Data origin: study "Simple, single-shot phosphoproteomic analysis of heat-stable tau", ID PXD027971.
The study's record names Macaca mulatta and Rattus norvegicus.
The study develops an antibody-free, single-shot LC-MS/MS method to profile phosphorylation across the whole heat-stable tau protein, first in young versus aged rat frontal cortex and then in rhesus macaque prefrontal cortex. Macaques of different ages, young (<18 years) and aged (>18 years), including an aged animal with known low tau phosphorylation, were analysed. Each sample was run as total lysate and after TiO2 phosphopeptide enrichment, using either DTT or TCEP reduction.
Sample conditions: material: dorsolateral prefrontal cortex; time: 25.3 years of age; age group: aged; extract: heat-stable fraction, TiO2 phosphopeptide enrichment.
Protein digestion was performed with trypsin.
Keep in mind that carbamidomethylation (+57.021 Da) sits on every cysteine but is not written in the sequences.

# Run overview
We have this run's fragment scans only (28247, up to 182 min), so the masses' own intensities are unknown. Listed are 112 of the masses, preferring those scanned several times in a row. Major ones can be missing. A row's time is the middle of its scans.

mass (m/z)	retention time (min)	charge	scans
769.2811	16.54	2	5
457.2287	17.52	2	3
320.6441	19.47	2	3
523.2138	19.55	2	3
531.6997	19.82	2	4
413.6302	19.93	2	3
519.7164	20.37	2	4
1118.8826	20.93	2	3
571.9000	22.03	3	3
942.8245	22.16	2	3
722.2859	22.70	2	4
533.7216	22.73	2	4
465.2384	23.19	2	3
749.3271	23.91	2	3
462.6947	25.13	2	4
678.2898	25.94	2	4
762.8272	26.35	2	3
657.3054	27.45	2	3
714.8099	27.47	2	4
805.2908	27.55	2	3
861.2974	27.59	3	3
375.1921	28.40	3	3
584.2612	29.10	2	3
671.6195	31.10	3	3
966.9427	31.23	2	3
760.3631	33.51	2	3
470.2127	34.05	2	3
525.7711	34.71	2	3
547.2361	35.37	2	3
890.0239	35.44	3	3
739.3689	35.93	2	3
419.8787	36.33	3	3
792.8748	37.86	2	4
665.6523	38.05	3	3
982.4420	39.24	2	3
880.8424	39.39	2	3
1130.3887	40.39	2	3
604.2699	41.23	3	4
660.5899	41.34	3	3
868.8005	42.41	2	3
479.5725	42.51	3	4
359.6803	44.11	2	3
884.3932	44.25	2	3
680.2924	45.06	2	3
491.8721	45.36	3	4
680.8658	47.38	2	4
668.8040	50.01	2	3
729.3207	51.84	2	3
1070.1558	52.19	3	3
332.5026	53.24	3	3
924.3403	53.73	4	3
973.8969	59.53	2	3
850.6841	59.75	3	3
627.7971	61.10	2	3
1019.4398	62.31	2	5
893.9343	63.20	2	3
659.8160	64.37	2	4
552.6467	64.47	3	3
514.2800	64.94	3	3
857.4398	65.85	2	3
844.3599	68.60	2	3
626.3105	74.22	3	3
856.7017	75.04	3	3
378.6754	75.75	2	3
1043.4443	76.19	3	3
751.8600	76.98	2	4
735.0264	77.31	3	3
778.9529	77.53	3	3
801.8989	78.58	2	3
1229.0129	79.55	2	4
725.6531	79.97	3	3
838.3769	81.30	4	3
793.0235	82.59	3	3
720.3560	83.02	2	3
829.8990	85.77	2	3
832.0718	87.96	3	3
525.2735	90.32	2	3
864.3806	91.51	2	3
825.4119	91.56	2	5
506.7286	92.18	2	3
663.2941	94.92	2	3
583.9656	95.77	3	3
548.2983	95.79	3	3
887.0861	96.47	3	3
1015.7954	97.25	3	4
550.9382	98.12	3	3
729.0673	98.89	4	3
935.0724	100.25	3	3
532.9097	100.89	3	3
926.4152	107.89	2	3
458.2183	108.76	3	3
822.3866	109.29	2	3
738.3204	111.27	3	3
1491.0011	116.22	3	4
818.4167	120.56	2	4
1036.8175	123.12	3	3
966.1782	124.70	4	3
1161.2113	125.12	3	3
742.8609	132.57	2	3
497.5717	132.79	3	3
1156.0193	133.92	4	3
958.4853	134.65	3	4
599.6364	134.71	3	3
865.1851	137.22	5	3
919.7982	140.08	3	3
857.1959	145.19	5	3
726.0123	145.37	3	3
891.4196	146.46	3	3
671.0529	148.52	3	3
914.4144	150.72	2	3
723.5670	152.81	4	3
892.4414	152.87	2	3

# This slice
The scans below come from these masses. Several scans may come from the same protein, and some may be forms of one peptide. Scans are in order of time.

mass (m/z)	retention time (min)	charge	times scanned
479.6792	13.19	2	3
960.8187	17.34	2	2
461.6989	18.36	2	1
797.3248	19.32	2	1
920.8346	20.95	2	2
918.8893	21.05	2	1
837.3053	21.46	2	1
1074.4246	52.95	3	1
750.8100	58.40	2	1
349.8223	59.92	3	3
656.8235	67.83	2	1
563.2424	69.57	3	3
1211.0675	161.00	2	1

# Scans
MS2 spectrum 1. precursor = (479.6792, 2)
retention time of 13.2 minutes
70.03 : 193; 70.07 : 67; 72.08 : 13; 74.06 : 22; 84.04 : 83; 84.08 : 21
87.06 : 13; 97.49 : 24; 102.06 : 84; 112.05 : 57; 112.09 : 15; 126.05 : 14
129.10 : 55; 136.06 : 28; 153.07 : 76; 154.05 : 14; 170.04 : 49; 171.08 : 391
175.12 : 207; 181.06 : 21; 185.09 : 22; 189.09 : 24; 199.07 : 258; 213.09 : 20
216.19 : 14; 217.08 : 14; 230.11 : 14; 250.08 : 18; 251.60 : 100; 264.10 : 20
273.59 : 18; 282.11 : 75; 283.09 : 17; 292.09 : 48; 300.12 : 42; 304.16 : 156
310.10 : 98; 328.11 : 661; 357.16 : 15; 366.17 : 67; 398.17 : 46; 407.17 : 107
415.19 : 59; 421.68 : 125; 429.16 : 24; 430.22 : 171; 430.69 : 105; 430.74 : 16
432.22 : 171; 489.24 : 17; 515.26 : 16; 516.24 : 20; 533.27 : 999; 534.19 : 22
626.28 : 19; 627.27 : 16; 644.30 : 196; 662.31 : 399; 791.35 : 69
Peaks accounted for: y1+ +R = 175.12, y2+ +E = 304.16, y3+ +Q = 432.22, y4+ +T = 533.27, y5+ +E = 662.31, y6+ +E = 791.35, y3-NH3+ = 415.19, y4-H2O+ = 515.26, y4-NH3+ = 516.24, y5-H2O+ = 644.30, b2-H3PO4+ = 199.07, b3-H3PO4+ = 328.11, b4-H3PO4+ = 429.16, precursor-H3PO4++ = 430.69, internal-TQ = 230.11, T immonium = 74.06, E-H2O immonium = 84.04, E immonium = 102.06, R-NH3 immonium = 112.09
Leading candidate: S(+79.97)EETQER
Confidence in the match: 99%
Runners-up: nothing close

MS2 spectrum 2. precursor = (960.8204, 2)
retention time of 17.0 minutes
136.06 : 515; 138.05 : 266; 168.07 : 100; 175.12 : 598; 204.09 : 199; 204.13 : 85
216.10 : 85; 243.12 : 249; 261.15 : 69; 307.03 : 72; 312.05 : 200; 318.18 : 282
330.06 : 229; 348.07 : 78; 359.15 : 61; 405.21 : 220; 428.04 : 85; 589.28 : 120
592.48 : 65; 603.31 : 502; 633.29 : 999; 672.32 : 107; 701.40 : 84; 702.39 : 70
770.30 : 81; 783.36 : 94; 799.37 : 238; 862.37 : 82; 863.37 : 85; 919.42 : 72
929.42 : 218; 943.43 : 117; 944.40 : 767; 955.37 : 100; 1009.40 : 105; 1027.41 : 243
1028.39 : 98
Peaks accounted for: y2+ +GK = 204.13, y3+ +G = 261.15, y4+ +G = 318.18, y5+ +S = 405.21, y7+ +PT = 603.31, y8+ +S(+79.97) = 770.30, b2+ +SQ = 216.10, y10-NH3+ = 1009.40, internal-TEQ = 359.15
Leading candidate: SQS(+79.97)S(+79.97)DTEQQS(+79.97)PTSGGGK
Confidence in the match: 45%
Runners-up: SQS(+79.97)SDT(+79.97)EQQS(+79.97)PTSGGGK (15%); SQSS(+79.97)DT(+79.97)EQQS(+79.97)PTSGGGK (10%); S(+79.97)QSS(+79.97)DTEQQS(+79.97)PTSGGGK (10%); another sequence or form (20%)
The doubt is over which residue is modified.

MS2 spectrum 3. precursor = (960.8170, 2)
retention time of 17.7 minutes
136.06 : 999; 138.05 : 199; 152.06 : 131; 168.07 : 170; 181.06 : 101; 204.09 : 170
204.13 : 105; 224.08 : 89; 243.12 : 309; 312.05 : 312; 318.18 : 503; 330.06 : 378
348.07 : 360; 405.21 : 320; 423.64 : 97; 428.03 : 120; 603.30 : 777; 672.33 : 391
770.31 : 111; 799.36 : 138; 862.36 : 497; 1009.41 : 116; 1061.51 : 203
Peaks accounted for: y2+ +GK = 204.13, y4+ +GG = 318.18, y5+ +S = 405.21, y7+ +PT = 603.30, y8+ +S(+79.97) = 770.31, y8-H3PO4+ = 672.33, y10-NH3+ = 1009.41
Leading candidate: S(+79.97)QSS(+79.97)DTEQQS(+79.97)PTSGGGK
Confidence in the match: 25%
Runners-up: S(+79.97)QS(+79.97)SDTEQQS(+79.97)PTSGGGK (25%); SQS(+79.97)S(+79.97)DTEQQS(+79.97)PTSGGGK (15%); S(+79.97)QSSDT(+79.97)EQQS(+79.97)PTSGGGK (10%); another sequence or form (25%)
The doubt is over which residue is modified.

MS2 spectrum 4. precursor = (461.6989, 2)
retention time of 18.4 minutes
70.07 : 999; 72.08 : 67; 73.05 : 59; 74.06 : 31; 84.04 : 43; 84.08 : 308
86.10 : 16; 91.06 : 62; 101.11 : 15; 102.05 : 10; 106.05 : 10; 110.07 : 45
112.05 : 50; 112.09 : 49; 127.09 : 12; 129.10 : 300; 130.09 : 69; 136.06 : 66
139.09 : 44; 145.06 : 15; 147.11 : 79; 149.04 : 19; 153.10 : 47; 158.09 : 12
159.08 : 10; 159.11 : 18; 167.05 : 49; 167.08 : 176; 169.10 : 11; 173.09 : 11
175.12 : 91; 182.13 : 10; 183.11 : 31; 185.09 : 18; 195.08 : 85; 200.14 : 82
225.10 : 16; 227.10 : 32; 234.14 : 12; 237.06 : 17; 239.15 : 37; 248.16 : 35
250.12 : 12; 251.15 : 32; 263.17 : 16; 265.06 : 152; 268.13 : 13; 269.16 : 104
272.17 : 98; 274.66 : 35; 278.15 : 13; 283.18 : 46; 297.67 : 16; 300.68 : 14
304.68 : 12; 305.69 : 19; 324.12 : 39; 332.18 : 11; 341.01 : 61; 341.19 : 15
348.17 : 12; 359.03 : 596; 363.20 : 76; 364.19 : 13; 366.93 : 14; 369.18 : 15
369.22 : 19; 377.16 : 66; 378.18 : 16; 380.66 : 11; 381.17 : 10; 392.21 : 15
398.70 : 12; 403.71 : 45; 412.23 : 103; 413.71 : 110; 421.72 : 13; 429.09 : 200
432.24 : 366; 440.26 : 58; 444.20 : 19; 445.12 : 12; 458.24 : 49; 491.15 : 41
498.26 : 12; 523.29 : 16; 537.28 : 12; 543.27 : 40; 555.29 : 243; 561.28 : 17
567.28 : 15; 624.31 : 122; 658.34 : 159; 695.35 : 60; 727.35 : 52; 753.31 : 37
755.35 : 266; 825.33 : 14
Peaks accounted for: y1+ +K = 147.11, y2+ +T = 248.16, y4+ +PS = 432.24, y5+ +E = 561.28, y6+ +P = 658.34, y7+ +S(+79.97) = 825.33, b2+ +PS(+79.97) = 265.06, b4+ +PE = 491.15, y1-H2O+ = 129.10, y1-NH3+ = 130.09, y5-H2O+ = 543.27, y7-H3PO4+ = 727.35, b2-H3PO4+ = 167.08, a2+ = 237.06, P immonium = 70.07, T immonium = 74.06, E-H2O immonium = 84.04, K-NH3 immonium = 84.08, K immonium = 101.11, E immonium = 102.05
Leading candidate: PS(+79.97)PEPSTK
Confidence in the match: 99%
Runners-up: nothing close

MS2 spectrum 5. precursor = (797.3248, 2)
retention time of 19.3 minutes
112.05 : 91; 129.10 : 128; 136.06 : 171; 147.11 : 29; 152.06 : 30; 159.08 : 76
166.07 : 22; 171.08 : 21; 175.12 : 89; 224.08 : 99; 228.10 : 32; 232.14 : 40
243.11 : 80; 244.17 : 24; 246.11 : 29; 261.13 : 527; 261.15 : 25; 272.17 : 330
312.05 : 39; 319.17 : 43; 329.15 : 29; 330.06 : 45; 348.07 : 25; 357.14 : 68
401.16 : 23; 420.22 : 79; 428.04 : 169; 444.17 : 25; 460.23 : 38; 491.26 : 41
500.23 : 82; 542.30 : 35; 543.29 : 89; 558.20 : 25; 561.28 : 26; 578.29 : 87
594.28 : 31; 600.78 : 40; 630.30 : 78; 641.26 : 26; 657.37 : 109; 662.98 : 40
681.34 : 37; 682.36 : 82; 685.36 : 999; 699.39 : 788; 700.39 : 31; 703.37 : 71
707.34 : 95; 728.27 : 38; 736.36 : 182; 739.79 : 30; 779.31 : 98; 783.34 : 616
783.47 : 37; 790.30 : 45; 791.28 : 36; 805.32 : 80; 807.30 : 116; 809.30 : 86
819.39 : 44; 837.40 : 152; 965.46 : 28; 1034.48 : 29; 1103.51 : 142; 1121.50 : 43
Peaks accounted for: y1+ +R = 175.12, y2+ +G = 232.14, y3+ +S = 319.17, y4+ +T = 420.22, y6+ +SA = 578.29, y8+ +GT = 736.36, y9+ +T = 837.40, y10+ +Q = 965.46, b2+ +TG = 159.08, b3+ +S = 246.11, y9-H2O+ = 819.39, y11-H2O+ = 1034.48, b3-H2O+ = 228.10, b4-H2O+ = 357.14, b5-H3PO4+ = 444.17
Leading candidate: TGSES(+79.97)SQTGTSATSGR
Confidence in the match: 55%
Runners-up: TGSESS(+79.97)QTGTSATSGR (40%)
The doubt is over which residue is modified.

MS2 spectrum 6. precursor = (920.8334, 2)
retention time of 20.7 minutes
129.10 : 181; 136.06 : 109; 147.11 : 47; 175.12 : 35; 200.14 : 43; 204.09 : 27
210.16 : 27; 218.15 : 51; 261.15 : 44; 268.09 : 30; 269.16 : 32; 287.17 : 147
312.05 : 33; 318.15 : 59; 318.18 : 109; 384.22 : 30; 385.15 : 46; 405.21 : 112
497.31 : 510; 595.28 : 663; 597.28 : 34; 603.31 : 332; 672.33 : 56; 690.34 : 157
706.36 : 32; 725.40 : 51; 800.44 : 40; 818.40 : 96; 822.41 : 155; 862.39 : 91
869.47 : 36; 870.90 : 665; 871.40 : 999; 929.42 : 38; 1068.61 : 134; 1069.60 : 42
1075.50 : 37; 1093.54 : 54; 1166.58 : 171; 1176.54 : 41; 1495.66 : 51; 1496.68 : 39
Peaks accounted for: y1+ +K = 147.11, y3+ +GG = 261.15, y4+ +G = 318.18, y5+ +S = 405.21, y7+ +PT = 603.31, y8+ +S = 690.34, y9+ +Q = 818.40, y11+ +EQ = 1075.50, y12+ +T = 1176.54, y1-H2O+ = 129.10, y8-H2O+ = 672.33, y10-NH3+ = 929.42
Leading candidate: S(+79.97)QSS(+79.97)DTEQQSPTSGGGK
Confidence in the match: 45%
Runners-up: S(+79.97)QS(+79.97)SDTEQQSPTSGGGK (40%); SQS(+79.97)S(+79.97)DTEQQSPTSGGGK (5%)
The doubt is over which residue is modified.

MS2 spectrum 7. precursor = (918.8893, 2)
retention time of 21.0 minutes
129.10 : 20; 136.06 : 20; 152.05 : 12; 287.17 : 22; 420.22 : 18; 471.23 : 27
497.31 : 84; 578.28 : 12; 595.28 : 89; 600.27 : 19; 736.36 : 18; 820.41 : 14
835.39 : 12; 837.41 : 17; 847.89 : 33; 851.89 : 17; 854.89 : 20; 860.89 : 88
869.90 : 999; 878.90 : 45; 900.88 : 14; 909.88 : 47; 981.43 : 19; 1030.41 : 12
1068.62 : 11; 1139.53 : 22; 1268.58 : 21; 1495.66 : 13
Peaks accounted for: y4+ = 420.22, y6+ +SA = 578.28, y8+ +GT = 736.36, y9+ +T = 837.41, y12+ +SSQ = 1139.53, y13+ +E = 1268.58, y17++ = 835.39, y16-H2O+ = 1495.66, b5-H3PO4+ = 471.23, b6-H3PO4+ = 600.27, precursor-H3PO4++ = 869.90, precursor-H2O++ = 909.88
Leading candidate: S(+79.97)RTGSESSQTGTSATSGR
Confidence in the match: 50%
Runners-up: SRTGS(+79.97)ESSQTGTSATSGR (25%); SRT(+79.97)GSESSQTGTSATSGR (15%)
The doubt is over which residue is modified.

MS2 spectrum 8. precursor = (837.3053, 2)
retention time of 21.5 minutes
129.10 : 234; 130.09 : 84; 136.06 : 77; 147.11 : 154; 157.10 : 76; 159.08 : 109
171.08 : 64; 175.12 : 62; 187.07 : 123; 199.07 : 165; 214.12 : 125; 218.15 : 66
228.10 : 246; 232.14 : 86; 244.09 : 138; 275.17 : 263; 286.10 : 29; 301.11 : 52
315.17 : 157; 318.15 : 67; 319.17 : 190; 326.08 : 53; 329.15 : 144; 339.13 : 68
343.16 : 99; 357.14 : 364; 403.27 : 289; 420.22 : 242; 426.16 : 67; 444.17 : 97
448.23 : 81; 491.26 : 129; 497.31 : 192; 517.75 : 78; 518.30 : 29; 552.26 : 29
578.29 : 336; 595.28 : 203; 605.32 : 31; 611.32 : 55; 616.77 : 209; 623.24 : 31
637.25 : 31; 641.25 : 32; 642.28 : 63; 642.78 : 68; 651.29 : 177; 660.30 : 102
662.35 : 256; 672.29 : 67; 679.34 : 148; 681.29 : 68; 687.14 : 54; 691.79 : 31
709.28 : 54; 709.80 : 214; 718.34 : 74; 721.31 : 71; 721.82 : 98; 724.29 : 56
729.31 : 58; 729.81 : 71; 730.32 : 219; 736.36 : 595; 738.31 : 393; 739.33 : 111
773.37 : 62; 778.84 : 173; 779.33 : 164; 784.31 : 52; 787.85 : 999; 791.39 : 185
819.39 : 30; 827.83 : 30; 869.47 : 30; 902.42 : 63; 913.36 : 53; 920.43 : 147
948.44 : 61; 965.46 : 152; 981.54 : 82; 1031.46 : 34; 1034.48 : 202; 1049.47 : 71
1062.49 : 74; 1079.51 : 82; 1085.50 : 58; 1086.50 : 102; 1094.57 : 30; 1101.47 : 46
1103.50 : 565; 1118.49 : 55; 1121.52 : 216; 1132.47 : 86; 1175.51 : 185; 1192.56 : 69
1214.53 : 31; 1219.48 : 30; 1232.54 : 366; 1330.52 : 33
Peaks accounted for: y1+ +R = 175.12, y2+ +G = 232.14, y3+ +S = 319.17, y4+ +T = 420.22, y5+ +A = 491.26, y6+ +S = 578.29, y7+ +T = 679.34, y8+ +G = 736.36, y10+ +QT = 965.46, y11+ +S(+79.97) = 1132.47, y12+ +S = 1219.48, b2+ +TG = 159.08, b3+ +S(+79.97) = 326.08, y8-H2O+ = 718.34, y9-H2O+ = 819.39, y10-NH3+ = 948.44, y11-H3PO4+ = 1034.48, y11-H3PO4++ = 517.75, y12-H3PO4+ = 1121.52, y13-H2O+ = 1330.52, y14-H3PO4++ = 709.28, b3-H3PO4+ = 228.10, b4-H3PO4+ = 357.14, b5-H3PO4+ = 444.17
Leading candidate: TGS(+79.97)ESS(+79.97)QTGTSATSGR
Confidence in the match: 98%
Runners-up: nothing close

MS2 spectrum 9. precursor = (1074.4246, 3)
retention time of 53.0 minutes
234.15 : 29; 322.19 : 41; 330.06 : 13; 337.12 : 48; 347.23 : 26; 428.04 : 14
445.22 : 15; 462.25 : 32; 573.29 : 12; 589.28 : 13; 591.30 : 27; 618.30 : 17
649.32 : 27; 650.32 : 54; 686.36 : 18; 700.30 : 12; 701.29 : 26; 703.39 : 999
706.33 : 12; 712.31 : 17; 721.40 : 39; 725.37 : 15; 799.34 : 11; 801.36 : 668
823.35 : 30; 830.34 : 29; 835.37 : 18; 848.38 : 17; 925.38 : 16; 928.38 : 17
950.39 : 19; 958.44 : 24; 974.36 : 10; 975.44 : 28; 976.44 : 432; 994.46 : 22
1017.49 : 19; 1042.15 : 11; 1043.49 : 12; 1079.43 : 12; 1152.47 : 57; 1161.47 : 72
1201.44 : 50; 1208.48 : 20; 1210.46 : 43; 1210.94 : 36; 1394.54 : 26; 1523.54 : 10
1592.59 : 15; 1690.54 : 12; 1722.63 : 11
Peaks accounted for: none made
Leading candidate: no reliable match

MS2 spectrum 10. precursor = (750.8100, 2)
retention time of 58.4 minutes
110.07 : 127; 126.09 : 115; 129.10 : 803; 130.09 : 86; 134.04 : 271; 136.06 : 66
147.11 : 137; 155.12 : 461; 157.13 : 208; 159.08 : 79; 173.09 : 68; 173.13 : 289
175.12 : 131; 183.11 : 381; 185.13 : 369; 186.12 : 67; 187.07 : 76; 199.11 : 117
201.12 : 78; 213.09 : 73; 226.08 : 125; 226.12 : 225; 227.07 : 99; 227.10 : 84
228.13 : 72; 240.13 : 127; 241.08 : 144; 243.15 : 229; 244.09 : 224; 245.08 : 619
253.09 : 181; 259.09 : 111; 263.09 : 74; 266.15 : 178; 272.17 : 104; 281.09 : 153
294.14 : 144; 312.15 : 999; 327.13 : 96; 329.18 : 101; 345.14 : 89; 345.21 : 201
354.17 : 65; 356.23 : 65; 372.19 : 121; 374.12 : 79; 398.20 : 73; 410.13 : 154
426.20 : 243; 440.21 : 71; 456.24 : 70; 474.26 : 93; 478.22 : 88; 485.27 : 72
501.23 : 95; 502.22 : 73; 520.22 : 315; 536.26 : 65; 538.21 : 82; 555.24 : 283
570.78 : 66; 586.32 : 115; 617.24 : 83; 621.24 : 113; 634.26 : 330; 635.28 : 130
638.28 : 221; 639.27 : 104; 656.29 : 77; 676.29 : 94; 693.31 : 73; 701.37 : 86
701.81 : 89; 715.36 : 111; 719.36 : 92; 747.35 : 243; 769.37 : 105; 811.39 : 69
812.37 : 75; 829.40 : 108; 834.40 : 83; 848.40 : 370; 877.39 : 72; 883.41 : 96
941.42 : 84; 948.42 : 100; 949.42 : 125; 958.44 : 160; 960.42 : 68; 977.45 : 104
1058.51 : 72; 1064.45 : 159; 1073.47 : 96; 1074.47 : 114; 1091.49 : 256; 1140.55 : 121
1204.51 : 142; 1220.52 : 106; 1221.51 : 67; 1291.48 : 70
Peaks accounted for: y1+ +D = 134.04, y2+ +E = 263.09, y4+ +KE = 520.22, y5+ +N = 634.26, y6+ +L = 747.35, y7+ +T = 848.40, y8+ +E = 977.45, y9+ +N = 1091.49, y10+ +E = 1220.52, b2+ +S(+79.97)L = 281.09, b3+ +E = 410.13, b9++ = 555.24, y2-H2O+ = 245.08, y3-H2O+ = 374.12, y4-H2O+ = 502.22, y5-NH3+ = 617.24, y8-NH3+ = 960.42, y9-H2O+ = 1073.47, b2-H3PO4+ = 183.11, b3-H3PO4+ = 312.15, b4-H3PO4+ = 426.20, b6-H3PO4+ = 656.29, b7-H3PO4+ = 769.37, b8-H3PO4+ = 883.41, b10-H3PO4+ = 1140.55, b10-NH3+ = 1221.51, b10-H3PO4++ = 570.78, a2+ = 253.09, precursor-H3PO4++ = 701.81, internal-EN-H2O = 226.08, internal-LN = 228.13, internal-EE-H2O = 241.08, internal-NK = 243.15, internal-EN = 244.09, internal-EE = 259.09, internal-NET-H2O = 327.13, internal-TLN = 329.18, internal-NET = 345.14, internal-NKE-H2O = 354.17, internal-LNK = 356.23, internal-NKE = 372.19, internal-LNKE = 485.27, internal-NKEE = 501.23, y9-H2O+ isotope = 1074.47
Leading candidate: S(+79.97)LENETLNKEED
Confidence in the match: 99%
Runners-up: nothing close

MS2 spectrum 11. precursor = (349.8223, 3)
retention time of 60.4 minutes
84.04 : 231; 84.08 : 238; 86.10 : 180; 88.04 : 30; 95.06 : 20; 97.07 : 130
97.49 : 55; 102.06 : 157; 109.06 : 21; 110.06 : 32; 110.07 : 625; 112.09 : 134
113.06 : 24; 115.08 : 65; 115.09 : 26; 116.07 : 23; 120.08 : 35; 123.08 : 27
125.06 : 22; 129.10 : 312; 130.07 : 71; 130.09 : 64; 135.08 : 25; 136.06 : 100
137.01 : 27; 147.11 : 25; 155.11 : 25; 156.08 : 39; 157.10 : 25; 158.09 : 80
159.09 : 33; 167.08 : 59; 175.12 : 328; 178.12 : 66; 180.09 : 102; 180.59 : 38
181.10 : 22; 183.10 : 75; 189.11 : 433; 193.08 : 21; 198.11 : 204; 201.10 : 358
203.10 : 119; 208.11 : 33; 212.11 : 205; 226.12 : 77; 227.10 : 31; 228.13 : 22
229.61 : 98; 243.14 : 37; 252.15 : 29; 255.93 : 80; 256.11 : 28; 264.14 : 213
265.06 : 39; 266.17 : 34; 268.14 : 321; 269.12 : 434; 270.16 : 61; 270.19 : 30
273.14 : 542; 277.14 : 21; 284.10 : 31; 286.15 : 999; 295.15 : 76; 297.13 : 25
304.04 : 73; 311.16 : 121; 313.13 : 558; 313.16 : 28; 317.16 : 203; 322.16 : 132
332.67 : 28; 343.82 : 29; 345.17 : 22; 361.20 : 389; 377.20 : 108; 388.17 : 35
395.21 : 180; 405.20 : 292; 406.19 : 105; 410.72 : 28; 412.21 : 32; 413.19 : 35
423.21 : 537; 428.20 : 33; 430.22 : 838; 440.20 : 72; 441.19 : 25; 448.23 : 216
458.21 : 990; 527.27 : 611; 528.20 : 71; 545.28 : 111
Peaks accounted for: y1+ +R = 175.12, y2+ +W = 361.20, y3+ +S(+79.97) = 528.20, y4++ +P = 313.13, b2+ +ER = 286.15, b3+ +H = 423.21, b3++ = 212.11, y1-NH3+ = 158.09, y3-H3PO4+ = 430.22, y4-H3PO4+ = 527.27, y4-H3PO4++ = 264.14, y5-H3PO4++ = 332.67, y6-H3PO4++ = 410.72, b2-H2O+ = 268.14, b2-NH3+ = 269.12, b3-H2O+ = 405.20, b3-H2O++ = 203.10, b5-H3PO4++ = 295.15, a1+ = 102.06, a3+ = 395.21, precursor-H3PO4+++ = 317.16, precursor-H2O+++ = 343.82, internal-PS(+79.97) = 265.06, E-H2O immonium = 84.04, H immonium = 110.07, R-NH3 immonium = 112.09, W immonium = 159.09
Leading candidate: ERHPS(+79.97)WR
Confidence in the match: 99%
Runners-up: nothing close

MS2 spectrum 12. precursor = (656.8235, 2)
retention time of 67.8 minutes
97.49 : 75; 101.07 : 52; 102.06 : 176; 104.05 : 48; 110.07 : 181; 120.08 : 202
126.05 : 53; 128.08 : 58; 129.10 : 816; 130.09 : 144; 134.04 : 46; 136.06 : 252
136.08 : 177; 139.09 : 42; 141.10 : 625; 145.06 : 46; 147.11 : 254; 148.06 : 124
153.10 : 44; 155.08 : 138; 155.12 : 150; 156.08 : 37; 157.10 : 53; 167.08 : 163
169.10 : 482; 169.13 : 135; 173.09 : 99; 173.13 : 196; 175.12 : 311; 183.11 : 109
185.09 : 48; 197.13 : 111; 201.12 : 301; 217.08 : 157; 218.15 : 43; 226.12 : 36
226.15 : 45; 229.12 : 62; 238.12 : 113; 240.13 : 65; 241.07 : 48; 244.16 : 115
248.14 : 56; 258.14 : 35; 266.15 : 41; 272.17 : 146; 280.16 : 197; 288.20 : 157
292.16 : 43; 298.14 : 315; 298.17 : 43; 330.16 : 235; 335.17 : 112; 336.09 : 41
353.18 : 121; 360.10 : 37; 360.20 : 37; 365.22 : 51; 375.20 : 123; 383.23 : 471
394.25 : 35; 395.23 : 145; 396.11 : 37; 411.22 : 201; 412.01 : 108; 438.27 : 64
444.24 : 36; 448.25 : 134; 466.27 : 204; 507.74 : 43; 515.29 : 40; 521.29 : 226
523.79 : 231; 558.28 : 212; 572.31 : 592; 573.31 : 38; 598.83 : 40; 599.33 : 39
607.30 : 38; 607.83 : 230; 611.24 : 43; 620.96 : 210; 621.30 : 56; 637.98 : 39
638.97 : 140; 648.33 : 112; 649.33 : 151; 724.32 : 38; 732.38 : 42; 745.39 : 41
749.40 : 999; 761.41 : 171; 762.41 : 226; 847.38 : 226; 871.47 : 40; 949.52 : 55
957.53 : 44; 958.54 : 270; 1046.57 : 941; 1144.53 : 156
Peaks accounted for: y1+ +R = 175.12, y2+ +L = 288.20, y7+ = 847.38, y10+ +PSL = 1144.53, y11++ +P = 621.30, b2+ +AP = 169.10, b3+ +P = 266.15, b4+ +S = 353.18, b5+ +L = 466.27, y5-H3PO4+ = 515.29, y7-H3PO4+ = 749.40, y7-H3PO4++ = 375.20, y9-H3PO4+ = 949.52, y10-H3PO4+ = 1046.57, y10-H3PO4++ = 523.79, y11-H3PO4++ = 572.31, b3-H2O+ = 248.14, b4-H2O+ = 335.17, b5-H2O+ = 448.25, a2+ = 141.10, a5+ = 438.27, precursor-H3PO4++ = 607.83, internal-PPSL = 395.23, H immonium = 110.07
Leading candidate: APPSLPHS(+79.97)ASLR
Confidence in the match: 70%
Runners-up: APPSLPHSAS(+79.97)LR (30%)
The doubt is over which residue is modified.

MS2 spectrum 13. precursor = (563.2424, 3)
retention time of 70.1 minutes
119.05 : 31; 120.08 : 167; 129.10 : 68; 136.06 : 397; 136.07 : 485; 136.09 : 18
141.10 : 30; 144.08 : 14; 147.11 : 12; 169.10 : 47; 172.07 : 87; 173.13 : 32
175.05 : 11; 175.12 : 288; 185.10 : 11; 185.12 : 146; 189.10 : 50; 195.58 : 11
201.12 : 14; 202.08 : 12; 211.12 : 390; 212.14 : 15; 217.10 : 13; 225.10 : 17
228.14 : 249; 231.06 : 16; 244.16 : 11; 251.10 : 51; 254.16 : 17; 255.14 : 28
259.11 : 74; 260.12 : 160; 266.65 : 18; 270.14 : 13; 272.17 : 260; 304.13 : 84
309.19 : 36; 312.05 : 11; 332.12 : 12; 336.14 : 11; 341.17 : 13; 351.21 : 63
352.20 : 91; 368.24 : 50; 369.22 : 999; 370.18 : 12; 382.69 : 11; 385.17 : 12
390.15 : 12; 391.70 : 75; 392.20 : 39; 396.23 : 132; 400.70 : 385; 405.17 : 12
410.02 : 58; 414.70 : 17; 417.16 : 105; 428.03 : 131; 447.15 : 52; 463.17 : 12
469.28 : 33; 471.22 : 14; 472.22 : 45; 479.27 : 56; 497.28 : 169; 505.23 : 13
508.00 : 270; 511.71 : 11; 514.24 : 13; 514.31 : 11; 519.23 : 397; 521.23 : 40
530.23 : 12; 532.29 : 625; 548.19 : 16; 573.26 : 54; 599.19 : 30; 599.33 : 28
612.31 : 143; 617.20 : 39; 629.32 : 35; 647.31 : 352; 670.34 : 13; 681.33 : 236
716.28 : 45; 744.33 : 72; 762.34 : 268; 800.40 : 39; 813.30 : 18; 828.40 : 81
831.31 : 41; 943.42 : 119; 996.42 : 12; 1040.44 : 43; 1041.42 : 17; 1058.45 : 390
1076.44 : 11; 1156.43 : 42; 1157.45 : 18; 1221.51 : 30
Peaks accounted for: y1+ +R = 175.12, y2+ +P = 272.17, y3+ +P = 369.22, y3++ = 185.12, y4+ +Y = 532.29, y4++ = 266.65, y5+ +D = 647.31, y6+ +D = 762.34, b2+ +AR = 228.14, b4+ +PA = 396.23, b5+ +T = 497.28, b6+ +D = 612.31, b10+ = 1156.43, y2-H2O+ = 254.16, y2-NH3+ = 255.14, y3-H2O+ = 351.21, y3-NH3+ = 352.20, y6-H2O+ = 744.33, b2-NH3+ = 211.12, b5-H2O+ = 479.27, b7-H3PO4+ = 681.33, b7-H3PO4++ = 341.17, b8-H3PO4+ = 828.40, b8-H3PO4++ = 414.70, b9-H3PO4+ = 943.42, b9-H3PO4++ = 472.22, b10-H3PO4+ = 1058.45, b11-H3PO4+ = 1221.51, a4+ = 368.24, a5+ = 469.28, internal-PA-CO = 141.10, internal-PA = 169.10, internal-DD = 231.06, internal-PAT = 270.14, internal-PATD = 385.17, F immonium = 120.08, Y immonium = 136.07
Leading candidate: ARPATDS(+79.97)FDDYPPR
Confidence in the match: 99%
Runners-up: nothing close

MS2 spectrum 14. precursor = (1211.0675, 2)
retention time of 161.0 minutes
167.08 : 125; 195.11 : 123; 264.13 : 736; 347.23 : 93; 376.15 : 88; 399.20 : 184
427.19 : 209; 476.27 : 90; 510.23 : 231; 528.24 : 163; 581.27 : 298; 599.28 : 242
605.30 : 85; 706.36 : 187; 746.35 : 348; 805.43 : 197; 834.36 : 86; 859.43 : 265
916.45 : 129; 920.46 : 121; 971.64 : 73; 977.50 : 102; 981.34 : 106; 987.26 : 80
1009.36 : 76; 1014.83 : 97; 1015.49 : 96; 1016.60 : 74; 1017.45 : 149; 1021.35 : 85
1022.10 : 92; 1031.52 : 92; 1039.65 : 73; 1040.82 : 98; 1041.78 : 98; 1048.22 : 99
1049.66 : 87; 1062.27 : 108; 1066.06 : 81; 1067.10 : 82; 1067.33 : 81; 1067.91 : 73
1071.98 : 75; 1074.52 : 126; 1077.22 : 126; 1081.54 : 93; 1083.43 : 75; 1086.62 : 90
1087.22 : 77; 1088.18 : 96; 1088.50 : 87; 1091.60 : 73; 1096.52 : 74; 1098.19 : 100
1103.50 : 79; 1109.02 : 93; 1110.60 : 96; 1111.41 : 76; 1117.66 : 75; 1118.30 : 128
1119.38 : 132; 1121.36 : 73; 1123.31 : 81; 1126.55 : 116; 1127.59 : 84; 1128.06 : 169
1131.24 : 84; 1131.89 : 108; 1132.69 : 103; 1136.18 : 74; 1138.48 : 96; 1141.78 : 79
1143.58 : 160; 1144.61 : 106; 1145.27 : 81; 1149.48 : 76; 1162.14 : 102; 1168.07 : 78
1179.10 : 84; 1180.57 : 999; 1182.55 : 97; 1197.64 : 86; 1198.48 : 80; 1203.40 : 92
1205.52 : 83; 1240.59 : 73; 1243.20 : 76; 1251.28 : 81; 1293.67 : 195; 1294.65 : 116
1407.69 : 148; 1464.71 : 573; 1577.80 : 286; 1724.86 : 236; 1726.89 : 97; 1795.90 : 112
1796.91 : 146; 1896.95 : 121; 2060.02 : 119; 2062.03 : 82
Peaks accounted for: y3+ +SIK = 347.23, y4+ +E = 476.27, y5+ +E = 605.30, y6+ +T = 706.36, y7+ +V = 805.43, y8+ +D = 920.46, y10+ +PY = 1180.57, y11+ +L = 1293.67, y12+ +N = 1407.69, y13+ +G = 1464.71, y14+ +L = 1577.80, y15+ +F = 1724.86, y16+ +A = 1795.90, y17+ +T = 1896.95, y18+ +Y = 2060.02, b2-H3PO4+ = 167.08, b3-H3PO4+ = 264.13, b4-H3PO4+ = 427.19, b5-H3PO4+ = 528.24, b6-H3PO4+ = 599.28, b7-H3PO4+ = 746.35, b8-H3PO4+ = 859.43, b9-H3PO4+ = 916.45, b11-H3PO4+ = 1143.58, internal-PP = 195.11, internal-PYD = 376.15, y16+ isotope = 1796.91
Leading candidate: S(+79.97)PPYTAFLGNLPYDVTEESIK
Confidence in the match: 99%
Runners-up: nothing close

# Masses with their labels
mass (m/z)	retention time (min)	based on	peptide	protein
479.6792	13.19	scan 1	S(+79.97)EETQER	EIF4B
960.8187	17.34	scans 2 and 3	SQS(+79.97)S(+79.97)DTEQQS(+79.97)PTSGGGK (only a guess)	EIF4B, if the peptide is right
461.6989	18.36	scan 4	PS(+79.97)PEPSTK	SPTBN1
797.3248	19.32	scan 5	TGSES(+79.97)SQTGTSATSGR (site uncertain)	EIF4B
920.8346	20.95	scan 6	S(+79.97)QSS(+79.97)DTEQQSPTSGGGK (site uncertain)	EIF4B
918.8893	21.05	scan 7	S(+79.97)RTGSESSQTGTSATSGR (site uncertain)	EIF4B
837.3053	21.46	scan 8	TGS(+79.97)ESS(+79.97)QTGTSATSGR	EIF4B
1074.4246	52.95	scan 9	no label	-
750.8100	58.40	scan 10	S(+79.97)LENETLNKEED	EIF4B
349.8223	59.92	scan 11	ERHPS(+79.97)WR	EIF4B
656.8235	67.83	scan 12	APPSLPHS(+79.97)ASLR (site uncertain)	Ras GTPase-activating protein nGAP (A0A8J8XTF0)
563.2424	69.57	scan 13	ARPATDS(+79.97)FDDYPPR	EIF4B
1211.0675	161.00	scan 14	S(+79.97)PPYTAFLGNLPYDVTEESIK	EIF4B

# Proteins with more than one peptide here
- Scans 1, 5, 6, 7, 8, 10, 11, 13 and 14: 8 peptides of Eukaryotic translation initiation factor 4B (EIF4B, I0FPS4). These scans cover residues 93-113, 201-214, 398-411, 414-431, 446-457 and 496-512 of its 612 residues. Scans 2 and 3 may belong here too.